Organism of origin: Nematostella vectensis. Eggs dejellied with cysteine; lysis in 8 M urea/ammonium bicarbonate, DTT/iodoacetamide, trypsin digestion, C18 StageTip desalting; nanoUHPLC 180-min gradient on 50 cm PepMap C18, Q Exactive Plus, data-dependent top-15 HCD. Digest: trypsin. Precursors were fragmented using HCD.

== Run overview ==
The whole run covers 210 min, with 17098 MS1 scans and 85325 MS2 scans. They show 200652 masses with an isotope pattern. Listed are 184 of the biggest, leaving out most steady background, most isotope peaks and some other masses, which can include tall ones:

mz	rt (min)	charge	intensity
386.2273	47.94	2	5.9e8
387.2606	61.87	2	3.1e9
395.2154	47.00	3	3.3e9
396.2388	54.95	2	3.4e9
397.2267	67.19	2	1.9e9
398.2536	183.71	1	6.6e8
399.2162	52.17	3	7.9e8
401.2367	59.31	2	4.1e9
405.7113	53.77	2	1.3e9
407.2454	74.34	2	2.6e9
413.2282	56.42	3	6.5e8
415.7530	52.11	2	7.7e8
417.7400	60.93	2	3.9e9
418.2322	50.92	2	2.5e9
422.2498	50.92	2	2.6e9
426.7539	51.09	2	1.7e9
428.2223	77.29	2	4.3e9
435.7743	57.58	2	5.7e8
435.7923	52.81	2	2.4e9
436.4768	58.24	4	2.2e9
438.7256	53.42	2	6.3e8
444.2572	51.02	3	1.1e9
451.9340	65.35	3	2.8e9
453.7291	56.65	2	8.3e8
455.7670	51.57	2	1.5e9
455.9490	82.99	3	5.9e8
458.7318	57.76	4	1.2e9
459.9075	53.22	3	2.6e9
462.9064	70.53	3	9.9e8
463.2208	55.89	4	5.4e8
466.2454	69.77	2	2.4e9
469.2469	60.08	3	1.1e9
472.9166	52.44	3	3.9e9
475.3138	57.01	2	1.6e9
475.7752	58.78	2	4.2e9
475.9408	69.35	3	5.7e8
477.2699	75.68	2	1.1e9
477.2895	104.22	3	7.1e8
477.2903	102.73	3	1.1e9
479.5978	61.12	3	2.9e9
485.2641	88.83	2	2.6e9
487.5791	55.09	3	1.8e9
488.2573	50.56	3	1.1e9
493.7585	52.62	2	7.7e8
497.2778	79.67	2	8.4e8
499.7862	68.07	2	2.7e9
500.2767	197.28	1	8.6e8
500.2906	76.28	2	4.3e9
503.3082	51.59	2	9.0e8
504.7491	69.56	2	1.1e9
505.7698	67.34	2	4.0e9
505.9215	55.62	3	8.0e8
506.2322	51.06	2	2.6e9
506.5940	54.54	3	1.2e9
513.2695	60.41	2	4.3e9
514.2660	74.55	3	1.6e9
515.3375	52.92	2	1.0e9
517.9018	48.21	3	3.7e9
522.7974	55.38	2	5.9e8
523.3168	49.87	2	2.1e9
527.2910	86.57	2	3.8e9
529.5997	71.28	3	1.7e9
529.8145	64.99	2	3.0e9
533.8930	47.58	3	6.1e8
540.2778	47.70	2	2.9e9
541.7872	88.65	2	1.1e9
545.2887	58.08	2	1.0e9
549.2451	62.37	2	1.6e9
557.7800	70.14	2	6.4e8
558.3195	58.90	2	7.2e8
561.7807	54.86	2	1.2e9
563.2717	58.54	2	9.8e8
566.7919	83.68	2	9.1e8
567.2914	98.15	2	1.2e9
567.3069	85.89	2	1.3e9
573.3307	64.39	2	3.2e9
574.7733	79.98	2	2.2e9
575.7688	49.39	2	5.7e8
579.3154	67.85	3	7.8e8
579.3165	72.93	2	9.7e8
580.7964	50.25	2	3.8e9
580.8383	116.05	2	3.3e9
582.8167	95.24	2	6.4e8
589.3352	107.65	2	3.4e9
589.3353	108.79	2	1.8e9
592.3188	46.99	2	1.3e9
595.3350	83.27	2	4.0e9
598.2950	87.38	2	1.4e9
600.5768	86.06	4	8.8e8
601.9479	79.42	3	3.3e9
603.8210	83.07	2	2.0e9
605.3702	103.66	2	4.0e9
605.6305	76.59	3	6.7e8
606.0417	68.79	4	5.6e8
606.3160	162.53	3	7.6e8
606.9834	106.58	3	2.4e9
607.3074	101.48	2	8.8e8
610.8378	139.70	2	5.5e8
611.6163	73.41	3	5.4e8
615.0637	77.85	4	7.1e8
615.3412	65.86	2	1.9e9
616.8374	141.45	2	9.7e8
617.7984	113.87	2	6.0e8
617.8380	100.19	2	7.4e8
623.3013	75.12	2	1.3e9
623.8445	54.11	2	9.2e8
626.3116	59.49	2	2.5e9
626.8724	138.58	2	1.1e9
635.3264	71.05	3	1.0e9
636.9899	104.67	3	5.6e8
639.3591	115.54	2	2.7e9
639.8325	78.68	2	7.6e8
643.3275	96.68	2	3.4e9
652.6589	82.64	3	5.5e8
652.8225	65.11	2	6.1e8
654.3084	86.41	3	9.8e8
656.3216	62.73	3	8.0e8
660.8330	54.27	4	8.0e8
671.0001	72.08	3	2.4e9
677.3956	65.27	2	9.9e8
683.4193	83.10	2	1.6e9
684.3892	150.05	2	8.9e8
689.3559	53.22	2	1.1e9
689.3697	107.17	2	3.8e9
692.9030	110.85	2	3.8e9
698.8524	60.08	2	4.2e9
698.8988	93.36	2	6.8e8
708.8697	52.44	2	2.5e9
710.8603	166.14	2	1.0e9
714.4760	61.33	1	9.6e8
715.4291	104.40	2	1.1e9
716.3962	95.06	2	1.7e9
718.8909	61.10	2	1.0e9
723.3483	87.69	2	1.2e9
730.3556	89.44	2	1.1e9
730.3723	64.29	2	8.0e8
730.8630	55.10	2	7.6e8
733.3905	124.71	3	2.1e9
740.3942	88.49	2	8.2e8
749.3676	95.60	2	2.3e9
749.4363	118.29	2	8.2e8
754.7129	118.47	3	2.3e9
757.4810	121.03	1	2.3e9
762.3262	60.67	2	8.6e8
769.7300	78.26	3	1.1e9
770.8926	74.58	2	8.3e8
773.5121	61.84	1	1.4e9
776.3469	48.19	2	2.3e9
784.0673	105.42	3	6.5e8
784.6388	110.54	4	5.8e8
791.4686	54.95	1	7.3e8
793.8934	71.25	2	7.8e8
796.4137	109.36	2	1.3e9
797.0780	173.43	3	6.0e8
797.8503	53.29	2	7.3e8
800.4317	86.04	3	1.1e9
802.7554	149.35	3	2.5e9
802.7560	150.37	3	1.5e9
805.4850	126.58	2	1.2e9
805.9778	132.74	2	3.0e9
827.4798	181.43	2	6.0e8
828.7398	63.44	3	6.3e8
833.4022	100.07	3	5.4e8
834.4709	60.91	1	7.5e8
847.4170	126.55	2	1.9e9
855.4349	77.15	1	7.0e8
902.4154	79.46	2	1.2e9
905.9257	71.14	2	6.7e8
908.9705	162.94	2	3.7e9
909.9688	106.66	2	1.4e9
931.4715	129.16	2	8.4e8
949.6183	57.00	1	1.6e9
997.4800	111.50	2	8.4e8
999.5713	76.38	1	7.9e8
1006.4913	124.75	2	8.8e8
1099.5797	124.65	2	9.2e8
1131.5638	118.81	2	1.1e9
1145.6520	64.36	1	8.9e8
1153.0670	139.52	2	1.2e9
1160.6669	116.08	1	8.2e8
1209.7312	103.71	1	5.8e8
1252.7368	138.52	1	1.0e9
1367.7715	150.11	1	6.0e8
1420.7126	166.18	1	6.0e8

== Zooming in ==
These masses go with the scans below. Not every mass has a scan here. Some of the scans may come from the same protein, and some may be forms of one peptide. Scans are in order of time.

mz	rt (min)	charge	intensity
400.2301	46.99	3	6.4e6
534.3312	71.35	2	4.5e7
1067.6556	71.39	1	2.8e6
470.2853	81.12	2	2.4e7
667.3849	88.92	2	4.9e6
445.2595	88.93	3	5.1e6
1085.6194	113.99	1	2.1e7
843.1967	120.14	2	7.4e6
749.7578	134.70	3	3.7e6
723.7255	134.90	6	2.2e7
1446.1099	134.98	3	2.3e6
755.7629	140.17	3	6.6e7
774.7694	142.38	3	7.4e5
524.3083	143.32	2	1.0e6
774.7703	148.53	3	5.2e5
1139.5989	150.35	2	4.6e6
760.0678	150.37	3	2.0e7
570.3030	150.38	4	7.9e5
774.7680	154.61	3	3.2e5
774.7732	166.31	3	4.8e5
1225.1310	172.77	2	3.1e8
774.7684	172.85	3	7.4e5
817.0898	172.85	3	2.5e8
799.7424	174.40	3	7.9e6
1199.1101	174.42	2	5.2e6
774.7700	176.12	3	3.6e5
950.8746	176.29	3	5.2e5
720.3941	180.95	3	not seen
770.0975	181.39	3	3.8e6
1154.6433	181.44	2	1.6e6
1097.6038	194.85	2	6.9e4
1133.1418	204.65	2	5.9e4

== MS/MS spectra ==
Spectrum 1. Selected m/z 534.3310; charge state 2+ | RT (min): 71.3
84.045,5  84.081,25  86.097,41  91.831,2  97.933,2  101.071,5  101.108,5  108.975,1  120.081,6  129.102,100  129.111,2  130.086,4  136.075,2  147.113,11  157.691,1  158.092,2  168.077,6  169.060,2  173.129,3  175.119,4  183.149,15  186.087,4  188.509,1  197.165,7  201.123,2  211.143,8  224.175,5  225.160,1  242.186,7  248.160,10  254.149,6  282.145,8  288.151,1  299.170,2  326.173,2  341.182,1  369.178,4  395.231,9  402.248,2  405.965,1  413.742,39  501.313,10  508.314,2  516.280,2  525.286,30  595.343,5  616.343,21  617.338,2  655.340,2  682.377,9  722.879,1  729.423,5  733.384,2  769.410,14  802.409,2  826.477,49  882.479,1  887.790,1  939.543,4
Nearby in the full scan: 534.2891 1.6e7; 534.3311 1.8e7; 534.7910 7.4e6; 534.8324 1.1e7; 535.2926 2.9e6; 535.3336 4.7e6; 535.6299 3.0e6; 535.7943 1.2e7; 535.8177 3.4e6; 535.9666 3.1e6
Labelled peaks: 84.08 is K-NH3 immonium, 86.10 is L/I immonium, 101.11 is a(1), 158.09 is y(1)-NH3, 175.12 is y(1), 224.18 is b(2)-H2O, 225.16 is b(2)-NH3, 242.19 is b(2), 326.17 is int(PID), 402.25 is y(3), 413.74 is y(7)++, 501.31 is y(4), 616.34 is y(5), 729.42 is y(6), 826.48 is y(7)
Possible peptides: {"KLPIDVLNR": "99%"}
Source protein: Vitellogenin (NEMVEDRAFT_v1g205229, A7S177)

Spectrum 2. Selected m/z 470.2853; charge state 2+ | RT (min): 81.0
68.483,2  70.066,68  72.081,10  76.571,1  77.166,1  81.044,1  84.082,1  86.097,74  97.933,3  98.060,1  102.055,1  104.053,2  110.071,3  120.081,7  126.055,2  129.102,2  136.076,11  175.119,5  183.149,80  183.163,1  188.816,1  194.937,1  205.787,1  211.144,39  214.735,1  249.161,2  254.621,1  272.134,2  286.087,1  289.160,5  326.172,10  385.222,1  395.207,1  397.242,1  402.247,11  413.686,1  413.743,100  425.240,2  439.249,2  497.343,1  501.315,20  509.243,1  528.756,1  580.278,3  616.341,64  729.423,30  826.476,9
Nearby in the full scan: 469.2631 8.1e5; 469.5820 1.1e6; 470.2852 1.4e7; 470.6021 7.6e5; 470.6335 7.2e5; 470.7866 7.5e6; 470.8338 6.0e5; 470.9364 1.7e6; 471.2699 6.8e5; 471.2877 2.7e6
Compared with scan 1, the neutral mass is about 128.09 Da lighter. Shared peaks include scan 1's y(1), y(3), y(4), y(5), y(6), y(7) and y(7)++.
Labelled peaks: 70.07 is P immonium, 72.08 is V immonium, 86.10 is L/I immonium, 175.12 is y(1), 183.15 is a(2), 211.14 is b(2), 272.13 is y(2)-NH3, 289.16 is y(2), 326.17 is int(PID), 385.22 is y(3)-NH3, 402.25 is y(3), 413.74 is y(7)++, 425.24 is int(PIDV), 501.32 is y(4), 616.34 is y(5), 729.42 is y(6), 826.48 is y(7)
Possible peptides: {"LPIDVLNR": "99%"}
Source protein: Vitellogenin (NEMVEDRAFT_v1g205229, A7S177)

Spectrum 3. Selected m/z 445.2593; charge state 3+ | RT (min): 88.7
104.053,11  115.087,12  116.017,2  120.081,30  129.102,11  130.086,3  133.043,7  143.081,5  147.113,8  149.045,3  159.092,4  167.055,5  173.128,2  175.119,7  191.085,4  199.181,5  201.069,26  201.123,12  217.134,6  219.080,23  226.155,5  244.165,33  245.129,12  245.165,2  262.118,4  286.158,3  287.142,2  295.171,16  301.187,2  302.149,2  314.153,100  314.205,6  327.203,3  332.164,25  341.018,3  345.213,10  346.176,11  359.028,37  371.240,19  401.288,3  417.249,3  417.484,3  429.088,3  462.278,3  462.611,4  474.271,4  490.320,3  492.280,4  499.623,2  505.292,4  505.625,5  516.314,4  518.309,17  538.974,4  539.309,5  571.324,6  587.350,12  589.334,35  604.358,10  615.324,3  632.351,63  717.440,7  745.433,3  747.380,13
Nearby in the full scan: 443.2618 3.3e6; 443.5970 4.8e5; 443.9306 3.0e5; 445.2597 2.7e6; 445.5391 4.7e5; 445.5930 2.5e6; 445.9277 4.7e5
Labelled peaks: 120.08 is F immonium, 129.10 is y(1)-H2O, 130.09 is y(1)-NH3, 147.11 is y(1), 226.16 is y(2)-H2O, 244.17 is y(2), 295.17 is y(5)++, 327.20 is y(3)-H2O, 345.21 is y(3), 346.18 is int(PFT), 371.24 is b(3), 474.27 is y(4)-H2O, 492.28 is y(4), 518.31 is b(4), 571.32 is y(5)-H2O, 589.33 is y(5), 604.36 is a(5), 615.32 is b(5)-NH3, 632.35 is b(5), 717.44 is a(6), 745.43 is b(6)
Possible peptides: {"RTLFNIPFTPK": "99%"}
Source protein: Vitellogenin (NEMVEDRAFT_v1g205229, A7S177)

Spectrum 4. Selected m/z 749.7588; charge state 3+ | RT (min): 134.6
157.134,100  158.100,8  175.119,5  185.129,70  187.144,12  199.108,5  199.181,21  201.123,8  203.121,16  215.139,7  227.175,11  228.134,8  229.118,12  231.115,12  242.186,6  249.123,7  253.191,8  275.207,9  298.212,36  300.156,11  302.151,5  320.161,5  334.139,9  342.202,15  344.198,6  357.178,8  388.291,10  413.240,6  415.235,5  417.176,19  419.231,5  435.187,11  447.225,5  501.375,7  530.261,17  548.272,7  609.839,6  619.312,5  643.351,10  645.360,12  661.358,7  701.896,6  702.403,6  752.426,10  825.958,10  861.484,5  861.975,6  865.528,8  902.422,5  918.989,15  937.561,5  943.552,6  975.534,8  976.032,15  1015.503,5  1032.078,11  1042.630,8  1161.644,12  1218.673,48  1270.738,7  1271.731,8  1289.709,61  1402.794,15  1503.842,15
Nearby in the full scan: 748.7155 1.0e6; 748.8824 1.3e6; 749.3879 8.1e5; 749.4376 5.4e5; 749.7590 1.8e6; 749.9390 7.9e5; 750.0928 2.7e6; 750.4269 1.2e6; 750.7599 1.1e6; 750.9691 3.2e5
Labelled peaks: 157.13 is a(2), 185.13 is b(2), 187.14 is int(TI-CO), 199.18 is int(IL-CO), 201.12 is int(VT), 215.14 is int(TI), 227.18 is int(IL), 229.12 is int(LD), 231.12 is int(FT-H2O), 242.19 is int(LK), 249.12 is int(FT), 275.21 is y(2), 298.21 is b(3), 300.16 is int(LDA), 302.15 is int(AFT-H2O), 320.16 is int(AFT), 334.14 is int(DAF), 342.20 is int(LLD), 388.29 is y(3), 413.24 is int(LLDA), 435.19 is int(DAFT), 447.23 is int(LDAF), 501.38 is y(4), 609.84 is y(11)++, 645.36 is y(12)++, 701.90 is y(13)++, 702.40 is y(13)++ isotope, 752.43 is y(14)++, 825.96 is y(15)++, 861.48 is y(16)++, 918.99 is y(17)++, 975.53 is y(18)++, 976.03 is y(18)++ isotope, 1032.08 is y(19)++, 1161.64 is y(10), 1218.67 is y(11), 1289.71 is y(12), 1402.79 is y(13), 1503.84 is y(14)
Possible peptides: {"AILLDAFTIAGSD[-18.0106]EVTFILKK": "45%", "AILLDAFTIAGS[-18.0106]DEVTFILKK": "30%", "AILLDAFTIAGSDEVT[-18.0106]FILKK": "10%"}
Source protein: Vitellogenin (NEMVEDRAFT_v1g205229, A7S177)

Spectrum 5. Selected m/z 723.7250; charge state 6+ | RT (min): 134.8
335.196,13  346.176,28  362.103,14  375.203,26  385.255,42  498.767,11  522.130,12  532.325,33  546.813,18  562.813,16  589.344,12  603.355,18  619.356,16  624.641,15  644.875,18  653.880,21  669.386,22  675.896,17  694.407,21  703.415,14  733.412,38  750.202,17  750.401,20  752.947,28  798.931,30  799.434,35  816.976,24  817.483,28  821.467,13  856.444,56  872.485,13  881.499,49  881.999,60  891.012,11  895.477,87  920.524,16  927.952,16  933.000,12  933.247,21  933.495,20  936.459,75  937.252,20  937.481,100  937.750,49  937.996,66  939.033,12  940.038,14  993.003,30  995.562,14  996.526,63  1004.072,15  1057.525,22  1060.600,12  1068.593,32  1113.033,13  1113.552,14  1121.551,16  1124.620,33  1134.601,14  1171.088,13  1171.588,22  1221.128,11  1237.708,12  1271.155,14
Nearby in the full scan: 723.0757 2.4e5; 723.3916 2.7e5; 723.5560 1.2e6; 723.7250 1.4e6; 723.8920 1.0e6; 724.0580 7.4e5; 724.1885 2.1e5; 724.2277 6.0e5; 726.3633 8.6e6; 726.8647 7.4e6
Labelled peaks: 335.20 is y(5)++, 346.18 is int(PFT), 362.10 is int(DMD), 375.20 is int(LFN), 385.26 is y(3), 498.77 is y(8)++, 522.13 is int(C[+57.0215]DMD), 532.33 is y(4), 562.81 is y(9)++, 619.36 is y(10)++, 624.64 is y(15)+++, 669.39 is y(5), 675.90 is y(11)++, 733.41 is y(12)++, 798.93 is y(13)++, 799.43 is y(13)++ isotope, 856.44 is y(14)++, 895.48 is y(7), 927.95 is y(15)-NH3++, 936.46 is y(15)++, 939.03 is b(17)-H2O++, 993.00 is y(16)++, 996.53 is y(8), 1057.53 is y(17)++, 1113.03 is y(18)-NH3++, 1121.55 is y(18)++, 1124.62 is y(9), 1171.09 is y(19)++, 1171.59 is y(19)++ isotope, 1237.71 is y(10), 1271.16 is y(21)++
Possible peptides: {"TLFNIPFTPKVTLAHLTVVQELC[+57.0215]DMDLLKTPEHFPIR at M+3": "95%"}
Source protein: Vitellogenin (NEMVEDRAFT_v1g205229, A7S177)

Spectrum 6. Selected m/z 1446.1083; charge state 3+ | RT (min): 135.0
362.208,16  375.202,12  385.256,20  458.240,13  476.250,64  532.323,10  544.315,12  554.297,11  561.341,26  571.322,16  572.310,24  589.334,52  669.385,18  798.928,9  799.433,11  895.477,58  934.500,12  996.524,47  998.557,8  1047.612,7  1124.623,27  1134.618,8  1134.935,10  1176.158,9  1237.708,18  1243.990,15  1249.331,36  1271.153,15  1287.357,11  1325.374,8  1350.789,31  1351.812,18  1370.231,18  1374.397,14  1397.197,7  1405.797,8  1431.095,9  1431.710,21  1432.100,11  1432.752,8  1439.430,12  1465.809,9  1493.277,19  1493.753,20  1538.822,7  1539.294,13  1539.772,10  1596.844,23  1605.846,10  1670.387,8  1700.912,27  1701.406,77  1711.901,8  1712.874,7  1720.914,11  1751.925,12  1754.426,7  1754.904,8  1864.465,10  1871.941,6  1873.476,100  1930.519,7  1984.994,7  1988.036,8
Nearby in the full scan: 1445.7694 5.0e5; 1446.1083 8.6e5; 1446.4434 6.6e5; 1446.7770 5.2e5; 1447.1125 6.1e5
Labelled peaks: 362.21 is b(3), 375.20 is int(LFN), 385.26 is y(3), 458.24 is b(4)-H2O, 476.25 is b(4), 532.32 is y(4), 554.30 is y(9)-NH3++, 561.34 is a(5), 571.32 is b(5)-H2O, 572.31 is b(5)-NH3, 589.33 is b(5), 669.39 is y(5), 798.93 is y(13)++, 799.43 is y(13)++ isotope, 895.48 is y(7), 934.50 is b(8), 996.52 is y(8), 1124.62 is y(9), 1176.16 is b(21)++, 1237.71 is y(10), 1325.37 is y(34)+++, 1350.79 is y(11), 1370.23 is b(24)++, 1374.40 is y(35)+++, 1465.81 is y(12), 1493.28 is b(26)++, 1539.29 is y(26)++, 1596.84 is y(13), 1670.39 is b(29)++, 1701.41 is y(29)++, 1711.90 is y(14), 1720.91 is b(30)++, 1751.93 is y(30)++, 1930.52 is y(33)++, 1984.99 is y(16)
Possible peptides: {"TLFNIPFTPKVTLAHLTVVQ[+0.9840]ELC[+57.0215]DMDLLKTPEHFPIR at M+1": "70%", "TLFNIPFTPKVTLAHLTVVQELC[+57.0215]DMDLLKTPEHFPIR at M+2": "15%"}
Source protein: Vitellogenin (NEMVEDRAFT_v1g205229, A7S177)

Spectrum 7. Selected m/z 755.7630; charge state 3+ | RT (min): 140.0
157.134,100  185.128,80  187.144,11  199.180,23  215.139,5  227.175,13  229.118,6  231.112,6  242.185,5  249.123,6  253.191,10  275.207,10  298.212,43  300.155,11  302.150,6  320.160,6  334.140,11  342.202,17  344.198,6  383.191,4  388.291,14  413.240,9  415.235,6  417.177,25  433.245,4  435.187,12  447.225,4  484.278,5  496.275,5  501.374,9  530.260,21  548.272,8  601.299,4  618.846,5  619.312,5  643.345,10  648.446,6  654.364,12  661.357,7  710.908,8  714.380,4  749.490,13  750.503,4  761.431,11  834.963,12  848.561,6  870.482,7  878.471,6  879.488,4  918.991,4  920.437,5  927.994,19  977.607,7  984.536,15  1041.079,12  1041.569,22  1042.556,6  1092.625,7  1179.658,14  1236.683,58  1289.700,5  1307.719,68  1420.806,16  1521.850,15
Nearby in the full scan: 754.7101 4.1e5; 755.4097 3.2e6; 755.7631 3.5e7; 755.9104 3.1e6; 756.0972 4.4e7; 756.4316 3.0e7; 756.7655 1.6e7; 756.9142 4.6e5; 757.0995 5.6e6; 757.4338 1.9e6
Labelled peaks: 157.13 is a(2), 185.13 is b(2), 187.14 is int(TI-CO), 199.18 is int(IL-CO), 215.14 is int(TI), 227.18 is int(IL), 229.12 is int(LD), 231.11 is int(FT-H2O), 242.19 is int(LK), 249.12 is int(FT), 275.21 is y(2), 298.21 is b(3), 300.16 is int(LDA), 302.15 is int(AFT-H2O), 320.16 is int(AFT), 334.14 is int(DAF), 342.20 is int(LLD), 388.29 is y(3), 413.24 is int(LLDA), 433.25 is int(AFTI), 435.19 is int(DAFT), 447.23 is int(LDAF), 501.37 is y(4), 618.85 is y(11)++, 648.45 is y(5), 654.36 is y(12)++, 710.91 is y(13)++, 749.49 is y(6), 761.43 is y(14)++, 834.96 is y(15)++, 848.56 is y(7), 870.48 is y(16)++, 918.99 is y(17)-H2O++, 927.99 is y(17)++, 977.61 is y(8), 984.54 is y(18)++, 1041.08 is y(19)++, 1092.63 is y(9), 1179.66 is y(10), 1236.68 is y(11), 1289.70 is y(12)-H2O, 1307.72 is y(12), 1420.81 is y(13), 1521.85 is y(14)
Possible peptides: {"AILLDAFTIAGSDEVTFILKK": "99%"}
Source protein: Vitellogenin (NEMVEDRAFT_v1g205229, A7S177)

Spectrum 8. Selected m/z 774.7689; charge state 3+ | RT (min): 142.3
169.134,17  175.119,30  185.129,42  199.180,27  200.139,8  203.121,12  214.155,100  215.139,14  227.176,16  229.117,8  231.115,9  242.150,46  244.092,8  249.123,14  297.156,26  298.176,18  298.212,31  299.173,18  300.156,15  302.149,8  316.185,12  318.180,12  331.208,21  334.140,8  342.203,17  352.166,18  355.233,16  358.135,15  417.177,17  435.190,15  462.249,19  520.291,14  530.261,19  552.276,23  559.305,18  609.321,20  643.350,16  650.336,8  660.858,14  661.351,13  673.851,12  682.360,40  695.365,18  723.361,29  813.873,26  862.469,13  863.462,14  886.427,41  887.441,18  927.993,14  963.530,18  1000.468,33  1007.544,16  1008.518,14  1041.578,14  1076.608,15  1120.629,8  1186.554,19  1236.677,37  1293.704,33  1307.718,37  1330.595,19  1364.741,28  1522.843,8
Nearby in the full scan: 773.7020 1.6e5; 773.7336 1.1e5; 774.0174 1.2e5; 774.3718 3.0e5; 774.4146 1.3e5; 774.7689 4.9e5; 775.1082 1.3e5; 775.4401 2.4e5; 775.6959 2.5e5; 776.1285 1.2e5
Labelled peaks: 214.16 is a(2), 242.15 is b(2), 355.23 is b(3), 927.99 is y(17)++, 1236.68 is y(11), 1307.72 is y(12)
Possible peptides: {"[+57.0215]-AILLDAFTIAGSDEVTFILKK": "30%", "AILLDAFTIAGSDEVTFILK[+57.0215]K": "5%"}
Source protein: Vitellogenin (NEMVEDRAFT_v1g205229, A7S177), if the peptide is right

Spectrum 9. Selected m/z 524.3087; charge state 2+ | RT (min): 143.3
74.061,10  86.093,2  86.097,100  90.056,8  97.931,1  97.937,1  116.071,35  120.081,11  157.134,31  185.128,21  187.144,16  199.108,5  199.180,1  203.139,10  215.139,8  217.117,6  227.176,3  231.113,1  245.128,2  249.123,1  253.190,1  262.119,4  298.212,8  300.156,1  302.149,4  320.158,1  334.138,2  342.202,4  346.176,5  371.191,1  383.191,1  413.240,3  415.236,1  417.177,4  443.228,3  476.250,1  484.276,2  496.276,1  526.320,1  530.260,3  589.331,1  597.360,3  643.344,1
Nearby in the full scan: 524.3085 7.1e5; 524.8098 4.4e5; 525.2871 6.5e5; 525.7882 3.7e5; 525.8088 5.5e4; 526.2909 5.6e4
Relative to scan 7, the neutral mass is about 1217.66 Da lighter. Shared peaks include that scan's b(2) and b(3). Moved by the same mass: scan 7's y(12) to 90.06 (y(1) here), y(13) to 203.14 (y(2) here).
Labelled peaks: 74.06 is T immonium, 86.10 is L/I immonium, 90.06 is y(1), 120.08 is F immonium, 157.13 is a(2), 185.13 is b(2), 187.14 is int(TI-CO), 199.18 is int(IL-CO), 203.14 is y(2), 215.14 is int(TI), 227.18 is int(IL), 231.11 is int(FT-H2O), 249.12 is int(FT), 298.21 is b(3), 300.16 is int(LDA), 302.15 is int(AFT-H2O), 320.16 is int(AFT), 334.14 is int(DAF), 342.20 is int(LLD), 413.24 is int(LLDA), 526.32 is b(5), 597.36 is b(6)
Possible peptides: {"AILLDAFTIA": "99%"}
Source protein: Vitellogenin (NEMVEDRAFT_v1g205229, A7S177)

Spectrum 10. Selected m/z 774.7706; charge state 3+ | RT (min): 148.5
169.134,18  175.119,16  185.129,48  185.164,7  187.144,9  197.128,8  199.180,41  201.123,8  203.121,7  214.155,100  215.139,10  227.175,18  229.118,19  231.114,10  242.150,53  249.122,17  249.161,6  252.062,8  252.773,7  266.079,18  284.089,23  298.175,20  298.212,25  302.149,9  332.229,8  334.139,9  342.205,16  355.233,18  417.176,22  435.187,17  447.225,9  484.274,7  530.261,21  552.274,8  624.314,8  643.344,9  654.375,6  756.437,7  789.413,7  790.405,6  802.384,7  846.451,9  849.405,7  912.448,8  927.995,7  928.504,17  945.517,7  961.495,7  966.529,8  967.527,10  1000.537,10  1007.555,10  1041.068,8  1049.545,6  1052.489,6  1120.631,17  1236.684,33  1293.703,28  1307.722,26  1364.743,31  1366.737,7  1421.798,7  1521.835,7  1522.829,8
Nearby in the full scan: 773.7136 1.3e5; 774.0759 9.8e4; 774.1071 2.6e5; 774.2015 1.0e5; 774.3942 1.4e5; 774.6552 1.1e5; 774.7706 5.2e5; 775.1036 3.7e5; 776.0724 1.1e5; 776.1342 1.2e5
Labelled peaks: 214.16 is a(2), 242.15 is b(2), 334.14 is int(DAF), 355.23 is b(3), 435.19 is int(DAFT), 447.23 is int(LDAF), 654.38 is b(6), 928.00 is y(17)++, 1041.07 is y(19)++, 1236.68 is y(11), 1307.72 is y(12), 1521.84 is y(14), 1522.83 is y(14) isotope
Possible peptides: {"[+57.0215]-AILLDAFTIAGSDEVTFILKK": "20%", "AILLDAFTIAGSDEVTFILK[+57.0215]K": "15%"}
Source protein: Vitellogenin (NEMVEDRAFT_v1g205229, A7S177), if the peptide is right

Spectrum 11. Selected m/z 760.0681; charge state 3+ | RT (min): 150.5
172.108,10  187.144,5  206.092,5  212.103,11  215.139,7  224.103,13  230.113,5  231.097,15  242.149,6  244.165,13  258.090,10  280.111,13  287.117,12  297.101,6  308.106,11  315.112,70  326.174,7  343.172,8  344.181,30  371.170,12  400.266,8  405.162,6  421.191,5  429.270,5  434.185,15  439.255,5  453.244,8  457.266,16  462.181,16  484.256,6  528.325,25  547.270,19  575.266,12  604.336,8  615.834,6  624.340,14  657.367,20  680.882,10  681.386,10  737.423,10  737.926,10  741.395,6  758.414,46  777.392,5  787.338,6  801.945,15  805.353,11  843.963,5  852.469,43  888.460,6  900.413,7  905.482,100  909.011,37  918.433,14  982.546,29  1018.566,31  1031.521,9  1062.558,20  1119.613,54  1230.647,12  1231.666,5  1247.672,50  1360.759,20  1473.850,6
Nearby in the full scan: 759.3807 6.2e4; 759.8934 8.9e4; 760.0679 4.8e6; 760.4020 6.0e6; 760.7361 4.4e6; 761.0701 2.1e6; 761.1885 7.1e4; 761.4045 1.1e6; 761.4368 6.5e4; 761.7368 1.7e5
Labelled peaks: 187.14 is int(LT-CO), 212.10 is int(QT-H2O), 215.14 is int(LT), 230.11 is int(QT), 231.10 is int(TE), 242.15 is int(IQ), 244.17 is y(2), 258.09 is int(PC[+57.0215]), 280.11 is int(C[+57.0215]F-CO), 287.12 is a(3), 297.10 is b(3)-H2O, 308.11 is int(C[+57.0215]F), 315.11 is b(3), 344.18 is int(LTE), 400.27 is y(3), 405.16 is int(PC[+57.0215]F), 421.19 is int(C[+57.0215]FL), 434.19 is a(4), 453.24 is y(7)++, 457.27 is int(LTEL), 462.18 is b(4), 528.33 is y(4), 547.27 is a(5), 575.27 is b(5), 624.34 is y(10)++, 657.37 is y(5), 680.88 is y(11)++, 681.39 is y(11)++ isotope, 737.42 is y(12)++, 737.93 is y(12)++ isotope, 741.40 is y(6)-NH3, 758.41 is y(6), 787.34 is b(7)-H2O, 801.95 is y(13)++, 805.35 is b(7), 843.96 is y(14)-NH3++, 852.47 is y(14)++, 888.46 is y(7)-NH3, 905.48 is y(7), 909.01 is y(15)++, 918.43 is b(8), 982.55 is y(16)++, 1018.57 is y(8), 1031.52 is b(9), 1062.56 is y(17)++, 1119.61 is y(9), 1230.65 is y(10)-NH3, 1247.67 is y(10), 1360.76 is y(11), 1473.85 is y(12)
Possible peptides: {"GPC[+57.0215]FLTELIQTIFTEQRPK": "99%"}
Source protein: Vitellogenin (NEMVEDRAFT_v1g205229, A7S177)

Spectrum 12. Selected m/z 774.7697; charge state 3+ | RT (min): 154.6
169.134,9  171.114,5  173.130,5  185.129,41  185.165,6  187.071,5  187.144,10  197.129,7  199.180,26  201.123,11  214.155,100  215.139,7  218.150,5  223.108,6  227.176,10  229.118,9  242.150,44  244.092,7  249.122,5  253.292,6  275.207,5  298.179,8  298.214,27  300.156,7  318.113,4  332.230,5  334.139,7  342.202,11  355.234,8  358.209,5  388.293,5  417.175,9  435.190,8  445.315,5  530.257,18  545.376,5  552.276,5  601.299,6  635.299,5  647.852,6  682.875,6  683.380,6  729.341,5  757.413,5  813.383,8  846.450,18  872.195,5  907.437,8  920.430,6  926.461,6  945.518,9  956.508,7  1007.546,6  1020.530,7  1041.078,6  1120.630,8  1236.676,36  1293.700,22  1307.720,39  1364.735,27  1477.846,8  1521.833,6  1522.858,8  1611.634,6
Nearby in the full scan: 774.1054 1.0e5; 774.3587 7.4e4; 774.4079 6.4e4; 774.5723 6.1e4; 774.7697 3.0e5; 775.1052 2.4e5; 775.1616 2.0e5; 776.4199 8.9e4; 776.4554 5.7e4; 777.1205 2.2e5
Labelled peaks: 185.13 is b(2), 242.15 is int(IAG), 298.21 is b(3), 300.16 is int(LDA), 332.23 is y(2), 334.14 is int(DAF), 342.20 is int(LLD), 435.19 is int(DAFT), 445.32 is y(3), 682.88 is y(12)++, 683.38 is y(12)++ isotope, 956.51 is y(17)++, 1236.68 is y(10), 1293.70 is y(11), 1364.74 is y(12), 1477.85 is y(13)
Possible peptides: {"AILLDAFTIAGSDEVTFILK[+57.0215]K": "30%", "AILLDAFTIAGSDE[+57.0215]VTFILKK": "5%"}
Source protein: Vitellogenin (NEMVEDRAFT_v1g205229, A7S177), if the peptide is right

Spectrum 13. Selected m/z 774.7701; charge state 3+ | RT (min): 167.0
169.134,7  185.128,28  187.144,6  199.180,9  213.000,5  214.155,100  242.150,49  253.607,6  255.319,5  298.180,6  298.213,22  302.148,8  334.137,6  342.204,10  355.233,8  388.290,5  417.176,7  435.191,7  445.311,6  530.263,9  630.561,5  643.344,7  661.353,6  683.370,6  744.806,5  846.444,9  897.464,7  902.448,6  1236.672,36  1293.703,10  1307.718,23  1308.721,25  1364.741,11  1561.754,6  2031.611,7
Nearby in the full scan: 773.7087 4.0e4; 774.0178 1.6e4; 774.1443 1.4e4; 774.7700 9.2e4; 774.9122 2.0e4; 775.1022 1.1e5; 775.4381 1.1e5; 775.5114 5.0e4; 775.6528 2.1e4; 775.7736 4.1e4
Labelled peaks: 185.13 is int(IA), 214.16 is a(2), 242.15 is b(2), 334.14 is int(DAF), 342.20 is int(LLD), 355.23 is b(3), 388.29 is y(3), 1236.67 is y(11), 1307.72 is y(12), 1308.72 is y(12) isotope
Possible peptides: {"[+57.0215]-AILLDAFTIAGSDEVTFILKK": "15%", "AILLD[+57.0215]AFTIAGSDEVTFILKK": "5%", "AILLDAFTIAGSDEVTFILK[+57.0215]K": "5%"}
Source protein: Vitellogenin (NEMVEDRAFT_v1g205229, A7S177), if the peptide is right

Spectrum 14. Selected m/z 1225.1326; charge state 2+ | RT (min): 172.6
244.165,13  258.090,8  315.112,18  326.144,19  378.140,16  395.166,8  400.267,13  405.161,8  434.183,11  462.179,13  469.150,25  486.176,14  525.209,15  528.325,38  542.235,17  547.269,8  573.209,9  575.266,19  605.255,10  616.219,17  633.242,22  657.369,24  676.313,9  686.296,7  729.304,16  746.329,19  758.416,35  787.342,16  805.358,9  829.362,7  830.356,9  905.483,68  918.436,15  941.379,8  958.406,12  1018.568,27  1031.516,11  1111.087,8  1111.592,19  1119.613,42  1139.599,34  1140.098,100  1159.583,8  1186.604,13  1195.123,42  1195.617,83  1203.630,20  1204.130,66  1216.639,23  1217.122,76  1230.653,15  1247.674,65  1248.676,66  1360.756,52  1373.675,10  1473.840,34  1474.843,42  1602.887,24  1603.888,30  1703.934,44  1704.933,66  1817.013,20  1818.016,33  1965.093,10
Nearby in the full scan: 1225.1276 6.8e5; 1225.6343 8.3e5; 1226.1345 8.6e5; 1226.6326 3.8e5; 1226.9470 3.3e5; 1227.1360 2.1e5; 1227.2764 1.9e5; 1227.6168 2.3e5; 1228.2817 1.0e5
Compared with scan 11, the neutral mass is about 171.07 Da heavier. Recurring here: scan 11's y(5), y(6), y(7), y(8), y(9), y(10), y(11) and y(12). Moved by the same mass: that scan's b(3) to 486.18 (b(4) here), b(4) to 633.24 (b(5) here), b(5) to 746.33 (b(6) here).
Labelled peaks: 244.17 is y(2), 258.09 is int(PC[+57.0215]), 315.11 is int(GPC[+57.0215]), 326.14 is b(3), 400.27 is y(3), 405.16 is int(PC[+57.0215]F), 462.18 is int(GPC[+57.0215]F), 469.15 is b(4)-NH3, 486.18 is b(4), 528.33 is y(4), 616.22 is b(5)-NH3, 633.24 is b(5), 657.37 is y(5), 729.30 is b(6)-NH3, 746.33 is b(6), 758.42 is y(6), 829.36 is b(7)-H2O, 830.36 is b(7)-NH3, 905.48 is y(7), 958.41 is b(8)-H2O, 1018.57 is y(8), 1111.09 is y(18)++, 1111.59 is y(18)++ isotope, 1119.61 is y(9), 1139.60 is y(19)++, 1230.65 is y(10)-NH3, 1247.67 is y(10), 1248.68 is y(10) isotope, 1360.76 is y(11), 1473.84 is y(12), 1474.84 is y(12) isotope, 1602.89 is y(13), 1603.89 is y(13) isotope, 1703.93 is y(14), 1704.93 is y(14) isotope, 1817.01 is y(15), 1818.02 is y(15) isotope
Possible peptides: {"[+43.0058]-QGPC[+57.0215]FLTELIQTIFTEQRPK": "90%"}
Source protein: Vitellogenin (NEMVEDRAFT_v1g205229, A7S177)

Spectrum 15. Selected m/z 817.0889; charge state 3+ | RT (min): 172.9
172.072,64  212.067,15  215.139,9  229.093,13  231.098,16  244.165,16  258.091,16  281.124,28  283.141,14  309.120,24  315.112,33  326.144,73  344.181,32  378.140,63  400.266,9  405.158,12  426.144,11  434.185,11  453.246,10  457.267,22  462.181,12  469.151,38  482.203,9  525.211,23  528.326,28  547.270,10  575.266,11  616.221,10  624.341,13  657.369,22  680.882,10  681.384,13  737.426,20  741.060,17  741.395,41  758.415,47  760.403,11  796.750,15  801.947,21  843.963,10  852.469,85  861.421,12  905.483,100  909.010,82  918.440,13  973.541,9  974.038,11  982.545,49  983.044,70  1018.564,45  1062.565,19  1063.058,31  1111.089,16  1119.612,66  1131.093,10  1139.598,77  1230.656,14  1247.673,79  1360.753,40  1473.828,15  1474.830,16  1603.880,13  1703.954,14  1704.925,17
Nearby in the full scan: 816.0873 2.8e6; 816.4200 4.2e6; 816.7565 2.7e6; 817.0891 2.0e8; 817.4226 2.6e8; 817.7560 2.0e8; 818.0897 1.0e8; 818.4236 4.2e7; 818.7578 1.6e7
The same neutral mass as scan 14, in a different charge state and at about the same time. Recurring here: scan 14's y(7), y(8), y(9), y(10), y(11), y(12), y(18)++ and y(19)++.
Labelled peaks: 172.07 is b(1), 212.07 is b(2)-NH3, 215.14 is int(LT), 229.09 is b(2), 231.10 is int(TE), 244.17 is y(2), 258.09 is int(PC[+57.0215]), 309.12 is b(3)-NH3, 315.11 is int(GPC[+57.0215]), 326.14 is b(3), 344.18 is int(LTE), 400.27 is y(3), 405.16 is int(PC[+57.0215]F), 453.25 is y(7)++, 457.27 is int(LTEL), 462.18 is int(GPC[+57.0215]F), 469.15 is b(4)-NH3, 528.33 is y(4), 616.22 is b(5)-NH3, 624.34 is y(10)++, 657.37 is y(5), 680.88 is y(11)++, 681.38 is y(11)++ isotope, 737.43 is y(12)++, 741.06 is y(18)+++, 741.40 is y(6)-NH3, 758.42 is y(6), 801.95 is y(13)++, 843.96 is y(14)-NH3++, 852.47 is y(14)++, 905.48 is y(7), 909.01 is y(15)++, 973.54 is y(16)-H2O++, 974.04 is y(16)-NH3++, 982.55 is y(16)++, 983.04 is y(16)++ isotope, 1018.56 is y(8), 1062.57 is y(17)++, 1063.06 is y(17)++ isotope, 1111.09 is y(18)++, 1119.61 is y(9), 1131.09 is y(19)-NH3++, 1139.60 is y(19)++, 1230.66 is y(10)-NH3, 1247.67 is y(10), 1360.75 is y(11), 1473.83 is y(12), 1474.83 is y(12) isotope
Possible peptides: {"[+43.0058]-QGPC[+57.0215]FLTELIQTIFTEQRPK": "80%"}
Source protein: Vitellogenin (NEMVEDRAFT_v1g205229, A7S177), if the peptide is right

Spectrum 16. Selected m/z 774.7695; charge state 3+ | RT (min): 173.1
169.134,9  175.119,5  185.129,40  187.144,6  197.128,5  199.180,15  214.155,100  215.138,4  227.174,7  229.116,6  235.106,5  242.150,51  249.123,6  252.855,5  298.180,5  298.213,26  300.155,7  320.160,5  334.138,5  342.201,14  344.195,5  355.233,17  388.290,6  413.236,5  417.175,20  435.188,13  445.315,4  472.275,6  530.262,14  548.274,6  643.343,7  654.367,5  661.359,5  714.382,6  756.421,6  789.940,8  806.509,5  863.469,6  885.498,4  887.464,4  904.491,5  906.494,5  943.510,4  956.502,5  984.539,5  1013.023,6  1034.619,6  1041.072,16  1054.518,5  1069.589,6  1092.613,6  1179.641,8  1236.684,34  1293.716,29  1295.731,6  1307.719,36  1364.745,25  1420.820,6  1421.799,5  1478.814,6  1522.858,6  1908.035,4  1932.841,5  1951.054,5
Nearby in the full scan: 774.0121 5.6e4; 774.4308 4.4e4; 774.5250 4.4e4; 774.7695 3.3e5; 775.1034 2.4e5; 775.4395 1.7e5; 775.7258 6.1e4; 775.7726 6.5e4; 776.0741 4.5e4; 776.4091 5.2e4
Relative to scan 7, this peptide measures about 57.02 Da heavier. Recurring here: that scan's b(2) and b(3). Shifted by that mass: that scan's y(3) to 445.32, y(6) to 806.51, y(8) to 1034.62, y(10) to 1236.68, y(11) to 1293.72.
Labelled peaks: 185.13 is b(2), 242.15 is int(IAG), 298.21 is b(3), 300.16 is int(LDA), 320.16 is int(AFT), 334.14 is int(DAF), 342.20 is int(LLD), 435.19 is int(DAFT), 445.32 is y(3), 789.94 is y(14)++, 806.51 is y(6), 863.47 is y(15)++, 956.50 is y(17)++, 1034.62 is y(8), 1069.59 is y(19)++, 1236.68 is y(10), 1293.72 is y(11), 1364.75 is y(12)
Possible peptides: {"AILLDAFTIAGSDEVTFILK[+57.0215]K": "60%"}
Source protein: Vitellogenin (NEMVEDRAFT_v1g205229, A7S177), if the peptide is right

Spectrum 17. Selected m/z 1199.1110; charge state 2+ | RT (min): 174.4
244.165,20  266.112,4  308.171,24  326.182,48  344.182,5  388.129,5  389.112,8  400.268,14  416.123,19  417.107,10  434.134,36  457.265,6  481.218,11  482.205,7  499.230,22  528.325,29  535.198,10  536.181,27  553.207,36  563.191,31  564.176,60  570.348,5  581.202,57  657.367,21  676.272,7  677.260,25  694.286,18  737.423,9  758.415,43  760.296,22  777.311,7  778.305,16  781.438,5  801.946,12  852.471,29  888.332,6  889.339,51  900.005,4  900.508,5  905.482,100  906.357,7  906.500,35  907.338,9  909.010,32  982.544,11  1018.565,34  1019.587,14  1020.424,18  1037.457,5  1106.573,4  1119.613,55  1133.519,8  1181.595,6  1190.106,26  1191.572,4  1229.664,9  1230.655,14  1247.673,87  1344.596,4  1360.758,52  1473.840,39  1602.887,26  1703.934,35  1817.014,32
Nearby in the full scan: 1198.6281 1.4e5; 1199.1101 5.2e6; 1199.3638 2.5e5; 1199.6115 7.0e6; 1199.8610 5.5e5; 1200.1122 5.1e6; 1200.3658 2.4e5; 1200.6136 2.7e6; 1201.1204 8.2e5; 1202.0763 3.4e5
Against scan 14, this peptide measures about 52.04 Da lighter. The peaks in common include that scan's y(8), y(9), y(10), y(11), y(12), y(13), y(14) and y(15). Shifted by that mass: that scan's b(4) to 434.13, b(5) to 581.20, b(6) to 694.29.
Labelled peaks: 244.17 is y(2), 266.11 is b(3)-NH3, 344.18 is int(LTE), 400.27 is y(3), 416.12 is b(4)-H2O, 417.11 is b(4)-NH3, 434.13 is b(4), 457.27 is int(LTEL), 528.33 is y(4), 553.21 is a(5), 563.19 is b(5)-H2O, 564.18 is b(5)-NH3, 581.20 is b(5), 657.37 is y(5), 676.27 is b(6)-H2O, 677.26 is b(6)-NH3, 694.29 is b(6), 737.42 is y(12)++, 758.42 is y(6), 778.31 is b(7)-NH3, 801.95 is y(13)++, 852.47 is y(14)++, 900.01 is y(15)-H2O++, 900.51 is y(15)-H2O++ isotope, 905.48 is y(7), 909.01 is y(15)++, 982.54 is y(16)++, 1018.57 is y(8), 1020.42 is b(9)-NH3, 1037.46 is b(9), 1106.57 is y(18)++, 1119.61 is y(9), 1133.52 is b(10)-NH3, 1190.11 is prec-H2O++, 1229.66 is y(10)-H2O, 1230.66 is y(10)-NH3, 1247.67 is y(10), 1360.76 is y(11), 1473.84 is y(12), 1602.89 is y(13), 1703.93 is y(14), 1817.01 is y(15)
Possible peptides: {"QGPC[+47.9847]FLTELIQTIFTEQRPK": "90%"}
Source protein: Vitellogenin (NEMVEDRAFT_v1g205229, A7S177)

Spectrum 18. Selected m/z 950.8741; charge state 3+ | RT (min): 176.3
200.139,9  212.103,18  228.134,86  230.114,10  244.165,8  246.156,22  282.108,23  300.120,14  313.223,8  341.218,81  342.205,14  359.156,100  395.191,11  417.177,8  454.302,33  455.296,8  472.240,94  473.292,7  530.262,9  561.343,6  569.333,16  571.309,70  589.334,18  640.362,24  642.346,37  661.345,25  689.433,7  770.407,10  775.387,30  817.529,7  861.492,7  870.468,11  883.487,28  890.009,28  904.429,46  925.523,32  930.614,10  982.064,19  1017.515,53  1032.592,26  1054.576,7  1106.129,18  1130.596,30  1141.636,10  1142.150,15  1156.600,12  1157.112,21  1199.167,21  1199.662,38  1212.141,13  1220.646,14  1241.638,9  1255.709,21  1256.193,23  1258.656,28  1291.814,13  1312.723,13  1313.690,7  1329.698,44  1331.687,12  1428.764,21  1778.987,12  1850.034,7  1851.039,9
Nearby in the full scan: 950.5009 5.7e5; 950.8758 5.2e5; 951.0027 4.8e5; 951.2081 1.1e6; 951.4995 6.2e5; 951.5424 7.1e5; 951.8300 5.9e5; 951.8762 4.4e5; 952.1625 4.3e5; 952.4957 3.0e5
Labelled peaks: 200.14 is a(2), 228.13 is b(2), 313.22 is a(3), 341.22 is b(3), 342.21 is int(LLD), 454.30 is b(4), 561.34 is y(5), 569.33 is b(5), 640.36 is b(6), 689.43 is y(6), 817.53 is y(7), 861.49 is y(15)++, 870.47 is b(8)-H2O, 890.01 is y(16)++, 925.52 is y(17)++, 930.61 is y(8), 982.06 is y(18)++, 1032.59 is y(19)++, 1054.58 is b(10)-H2O, 1106.13 is y(20)++, 1141.64 is y(21)++, 1199.17 is y(22)++, 1199.66 is y(22)++ isotope, 1255.71 is y(23)++, 1291.81 is y(11), 1313.69 is b(13)-H2O, 1331.69 is b(13), 1778.99 is y(16), 1850.03 is y(17), 1851.04 is y(17) isotope
Possible peptides: {"[+43.0058]-AILLDAFTIAGSDEVTFILKKMAVLK": "75%"}
Source protein: Vitellogenin (NEMVEDRAFT_v1g205229, A7S177), if the peptide is right

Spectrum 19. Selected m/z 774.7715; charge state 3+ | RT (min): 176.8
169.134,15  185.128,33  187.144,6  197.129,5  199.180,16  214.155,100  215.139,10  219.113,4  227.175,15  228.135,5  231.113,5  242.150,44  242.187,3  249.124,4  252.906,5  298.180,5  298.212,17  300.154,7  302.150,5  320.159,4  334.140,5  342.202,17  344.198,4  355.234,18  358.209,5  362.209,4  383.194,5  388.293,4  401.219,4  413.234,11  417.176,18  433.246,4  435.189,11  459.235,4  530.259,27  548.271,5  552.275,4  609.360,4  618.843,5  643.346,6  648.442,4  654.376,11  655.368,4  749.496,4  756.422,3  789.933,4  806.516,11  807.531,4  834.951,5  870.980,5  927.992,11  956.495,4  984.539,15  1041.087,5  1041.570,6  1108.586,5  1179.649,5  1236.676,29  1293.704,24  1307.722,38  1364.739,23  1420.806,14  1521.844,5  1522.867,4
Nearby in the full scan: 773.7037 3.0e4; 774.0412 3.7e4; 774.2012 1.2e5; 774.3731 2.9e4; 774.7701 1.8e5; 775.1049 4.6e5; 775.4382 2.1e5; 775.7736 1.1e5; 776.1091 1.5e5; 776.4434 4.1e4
Against scan 7, the neutral mass is about 57.03 Da heavier. The peaks in common include scan 7's y(11)++, y(12), y(13), y(14), y(15)++, y(17)++, y(18)++ and y(19)++. Shifted by that mass: scan 7's b(2) to 242.15, b(3) to 355.23.
Labelled peaks: 185.13 is int(IA), 187.14 is int(TI-CO), 197.13 is int(TI-H2O), 199.18 is int(IL-CO), 214.16 is a(2), 215.14 is int(TI), 219.11 is int(AF), 227.18 is int(IL), 231.11 is int(FT-H2O), 242.15 is b(2), 242.19 is int(LK), 249.12 is int(FT), 300.15 is int(LDA), 302.15 is int(AFT-H2O), 320.16 is int(AFT), 334.14 is int(DAF), 342.20 is int(LLD), 344.20 is int(FTI-H2O), 355.23 is b(3), 362.21 is int(FTI), 388.29 is y(3), 433.25 is int(AFTI), 435.19 is int(DAFT), 618.84 is y(11)++, 648.44 is y(5), 654.38 is b(6), 749.50 is y(6), 834.95 is y(15)++, 927.99 is y(17)++, 984.54 is y(18)++, 1041.09 is y(19)++, 1179.65 is y(10), 1236.68 is y(11), 1307.72 is y(12), 1420.81 is y(13), 1521.84 is y(14)
Possible peptides: {"[+57.0215]-AILLDAFTIAGSDEVTFILKK": "70%"}
Source protein: Vitellogenin (NEMVEDRAFT_v1g205229, A7S177), if the peptide is right

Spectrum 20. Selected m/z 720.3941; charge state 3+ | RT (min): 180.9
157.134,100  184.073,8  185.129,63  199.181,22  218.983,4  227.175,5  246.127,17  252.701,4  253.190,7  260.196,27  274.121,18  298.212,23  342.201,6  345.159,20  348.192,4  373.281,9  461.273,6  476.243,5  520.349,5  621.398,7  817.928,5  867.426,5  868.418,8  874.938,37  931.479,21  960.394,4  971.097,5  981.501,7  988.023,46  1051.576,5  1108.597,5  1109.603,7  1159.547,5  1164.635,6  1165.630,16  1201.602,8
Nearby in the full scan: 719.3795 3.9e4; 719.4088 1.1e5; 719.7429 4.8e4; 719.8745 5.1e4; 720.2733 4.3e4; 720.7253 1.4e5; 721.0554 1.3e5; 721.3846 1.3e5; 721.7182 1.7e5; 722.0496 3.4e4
Labelled peaks: 157.13 is a(2), 185.13 is b(2), 199.18 is int(IL-CO), 227.18 is int(IL), 260.20 is y(2), 298.21 is b(3), 348.19 is int(VTF), 373.28 is y(3), 461.27 is int(VTFI), 520.35 is y(4), 621.40 is y(5), 874.94 is y(16)++, 931.48 is y(17)++, 988.02 is y(18)++, 1051.58 is b(10), 1108.60 is b(11)
Possible peptides: {"AILLDAFTIAGSDEVTFILK, carrying a sodium ion in place of a proton (+21.982 Da) at an undetermined site": "40%"}
Source protein: Vitellogenin (NEMVEDRAFT_v1g205229, A7S177), if the peptide is right

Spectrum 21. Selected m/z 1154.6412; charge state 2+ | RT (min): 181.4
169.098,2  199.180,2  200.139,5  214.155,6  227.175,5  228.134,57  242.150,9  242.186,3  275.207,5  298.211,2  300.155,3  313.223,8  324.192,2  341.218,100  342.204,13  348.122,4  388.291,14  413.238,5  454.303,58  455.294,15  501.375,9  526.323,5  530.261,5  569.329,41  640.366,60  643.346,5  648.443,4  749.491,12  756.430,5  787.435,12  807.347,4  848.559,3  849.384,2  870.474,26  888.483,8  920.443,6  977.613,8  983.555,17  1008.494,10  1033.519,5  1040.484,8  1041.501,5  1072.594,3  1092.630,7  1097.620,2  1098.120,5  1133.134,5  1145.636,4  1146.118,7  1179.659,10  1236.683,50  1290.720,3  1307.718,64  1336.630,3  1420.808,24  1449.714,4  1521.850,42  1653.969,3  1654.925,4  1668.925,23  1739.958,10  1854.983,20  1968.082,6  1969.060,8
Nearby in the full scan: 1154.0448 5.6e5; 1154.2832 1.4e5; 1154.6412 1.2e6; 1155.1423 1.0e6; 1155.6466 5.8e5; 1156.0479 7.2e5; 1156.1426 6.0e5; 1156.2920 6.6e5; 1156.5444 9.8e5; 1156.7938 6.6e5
Relative to scan 7, this peptide measures about 43.00 Da heavier. The peaks in common include scan 7's y(7), y(9), y(10), y(11), y(12), y(13), y(14) and y(16)++. Shifted by that mass: scan 7's b(2) to 228.13, b(3) to 341.22.
Labelled peaks: 199.18 is int(IL-CO), 200.14 is a(2), 227.18 is int(IL), 228.13 is b(2), 242.15 is int(IAG), 242.19 is int(LK), 275.21 is y(2), 300.16 is int(LDA), 313.22 is a(3), 341.22 is b(3), 342.20 is int(LLD), 388.29 is y(3), 413.24 is int(LLDA), 454.30 is b(4), 501.38 is y(4), 569.33 is b(5), 640.37 is b(6), 648.44 is y(5), 749.49 is y(6), 787.44 is b(7), 848.56 is y(7), 870.47 is y(16)++, 888.48 is b(8), 983.56 is b(9)-H2O, 1072.59 is b(10), 1092.63 is y(9), 1097.62 is y(20)++, 1098.12 is y(20)++ isotope, 1145.64 is prec-H2O++, 1179.66 is y(10), 1236.68 is y(11), 1307.72 is y(12), 1420.81 is y(13), 1521.85 is y(14), 1668.93 is y(15), 1739.96 is y(16), 1854.98 is y(17), 1968.08 is y(18)
Possible peptides: {"[+43.0058]-AILLDAFTIAGSDEVTFILKK": "90%"}
Source protein: Vitellogenin (NEMVEDRAFT_v1g205229, A7S177)

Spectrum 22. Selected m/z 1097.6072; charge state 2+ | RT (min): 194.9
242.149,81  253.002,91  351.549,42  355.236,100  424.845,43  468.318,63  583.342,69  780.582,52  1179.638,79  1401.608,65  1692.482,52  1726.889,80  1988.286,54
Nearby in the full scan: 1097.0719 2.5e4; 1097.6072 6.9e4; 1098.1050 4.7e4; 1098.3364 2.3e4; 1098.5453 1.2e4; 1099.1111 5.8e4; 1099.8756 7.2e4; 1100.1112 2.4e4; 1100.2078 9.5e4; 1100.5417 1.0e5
Labelled peaks: 242.15 is b(2), 355.24 is b(3), 468.32 is b(4), 583.34 is b(5), 1179.64 is y(11), 1726.89 is y(16)
Possible peptides: {"[+57.0215]-AILLDAFTIAGSDEVTFILK": "40%"}
Source protein: Vitellogenin (NEMVEDRAFT_v1g205229, A7S177), if the peptide is right

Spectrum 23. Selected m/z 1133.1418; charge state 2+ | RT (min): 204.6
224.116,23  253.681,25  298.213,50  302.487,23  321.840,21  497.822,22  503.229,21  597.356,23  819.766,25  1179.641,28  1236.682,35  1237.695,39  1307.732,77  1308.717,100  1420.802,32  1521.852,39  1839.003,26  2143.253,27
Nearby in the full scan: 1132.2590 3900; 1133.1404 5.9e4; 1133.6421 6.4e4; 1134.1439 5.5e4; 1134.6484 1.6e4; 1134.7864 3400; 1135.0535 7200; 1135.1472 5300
The same neutral mass as scan 7, in a different charge state, but 65 min later. The peaks in common include scan 7's b(3), y(10), y(11), y(12), y(13) and y(14).
Labelled peaks: 298.21 is b(3), 597.36 is b(6), 1179.64 is y(10), 1236.68 is y(11), 1237.70 is y(11) isotope, 1307.73 is y(12), 1420.80 is y(13), 1521.85 is y(14)
Possible peptides: {"AILLDAFTIAGSDEVTFILKK": "90%"}
Source protein: Vitellogenin (NEMVEDRAFT_v1g205229, A7S177)

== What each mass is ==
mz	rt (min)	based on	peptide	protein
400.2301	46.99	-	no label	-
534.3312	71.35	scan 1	KLPIDVLNR	Vitellogenin (A7S177)
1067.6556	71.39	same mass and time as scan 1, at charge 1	KLPIDVLNR	Vitellogenin (A7S177)
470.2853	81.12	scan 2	LPIDVLNR	Vitellogenin (A7S177)
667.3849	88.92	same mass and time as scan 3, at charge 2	RTLFNIPFTPK	Vitellogenin (A7S177)
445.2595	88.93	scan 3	RTLFNIPFTPK	Vitellogenin (A7S177)
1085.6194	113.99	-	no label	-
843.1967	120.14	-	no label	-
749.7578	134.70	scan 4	AILLDAFTIAGSD[-18.0106]EVTFILKK (site uncertain)	Vitellogenin (A7S177)
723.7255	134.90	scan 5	TLFNIPFTPKVTLAHLTVVQELC[+57.0215]DMDLLKTPEHFPIR at M+3	Vitellogenin (A7S177)
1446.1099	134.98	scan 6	TLFNIPFTPKVTLAHLTVVQ[+0.9840]ELC[+57.0215]DMDLLKTPEHFPIR at M+1 (uncertain)	Vitellogenin (A7S177)
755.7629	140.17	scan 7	AILLDAFTIAGSDEVTFILKK	Vitellogenin (A7S177)
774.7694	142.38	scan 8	[+57.0215]-AILLDAFTIAGSDEVTFILKK (only a guess)	Vitellogenin (A7S177), if the peptide is right
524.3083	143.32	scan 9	AILLDAFTIA	Vitellogenin (A7S177)
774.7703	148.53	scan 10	[+57.0215]-AILLDAFTIAGSDEVTFILKK (only a guess)	Vitellogenin (A7S177), if the peptide is right
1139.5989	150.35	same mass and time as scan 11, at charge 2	GPC[+57.0215]FLTELIQTIFTEQRPK	Vitellogenin (A7S177)
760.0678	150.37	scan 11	GPC[+57.0215]FLTELIQTIFTEQRPK	Vitellogenin (A7S177)
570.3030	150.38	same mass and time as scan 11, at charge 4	GPC[+57.0215]FLTELIQTIFTEQRPK	Vitellogenin (A7S177)
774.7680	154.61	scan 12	AILLDAFTIAGSDEVTFILK[+57.0215]K (only a guess)	Vitellogenin (A7S177), if the peptide is right
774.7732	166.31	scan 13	[+57.0215]-AILLDAFTIAGSDEVTFILKK (only a guess)	Vitellogenin (A7S177), if the peptide is right
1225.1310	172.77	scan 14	[+43.0058]-QGPC[+57.0215]FLTELIQTIFTEQRPK	Vitellogenin (A7S177)
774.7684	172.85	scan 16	AILLDAFTIAGSDEVTFILK[+57.0215]K (uncertain)	Vitellogenin (A7S177), if the peptide is right
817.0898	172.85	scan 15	[+43.0058]-QGPC[+57.0215]FLTELIQTIFTEQRPK (uncertain)	Vitellogenin (A7S177), if the peptide is right
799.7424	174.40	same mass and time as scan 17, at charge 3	QGPC[+47.9847]FLTELIQTIFTEQRPK	Vitellogenin (A7S177)
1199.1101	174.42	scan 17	QGPC[+47.9847]FLTELIQTIFTEQRPK	Vitellogenin (A7S177)
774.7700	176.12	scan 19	[+57.0215]-AILLDAFTIAGSDEVTFILKK (uncertain)	Vitellogenin (A7S177), if the peptide is right
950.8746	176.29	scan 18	[+43.0058]-AILLDAFTIAGSDEVTFILKKMAVLK (uncertain)	Vitellogenin (A7S177), if the peptide is right
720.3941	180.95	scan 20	AILLDAFTIAGSDEVTFILK, carrying a sodium ion in place of a proton (+21.982 Da) at an undetermined site (only a guess)	Vitellogenin (A7S177), if the peptide is right
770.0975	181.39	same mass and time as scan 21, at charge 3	[+43.0058]-AILLDAFTIAGSDEVTFILKK	Vitellogenin (A7S177)
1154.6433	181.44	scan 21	[+43.0058]-AILLDAFTIAGSDEVTFILKK	Vitellogenin (A7S177)
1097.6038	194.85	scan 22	[+57.0215]-AILLDAFTIAGSDEVTFILK (only a guess)	Vitellogenin (A7S177), if the peptide is right
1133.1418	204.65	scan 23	AILLDAFTIAGSDEVTFILKK	Vitellogenin (A7S177)

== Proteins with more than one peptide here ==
- Scans 1, 2, 3, 4, 5, 6, 7, 9, 11, 14, 17, 21 and 23: 8 peptides of Vitellogenin (NEMVEDRAFT_v1g205229, A7S177). These scans cover residues 420-439, 442-462 and 468-513 of its 1488 residues. Scans 8, 10, 12, 13, 15, 16, 18, 19, 20 and 22 may belong here too.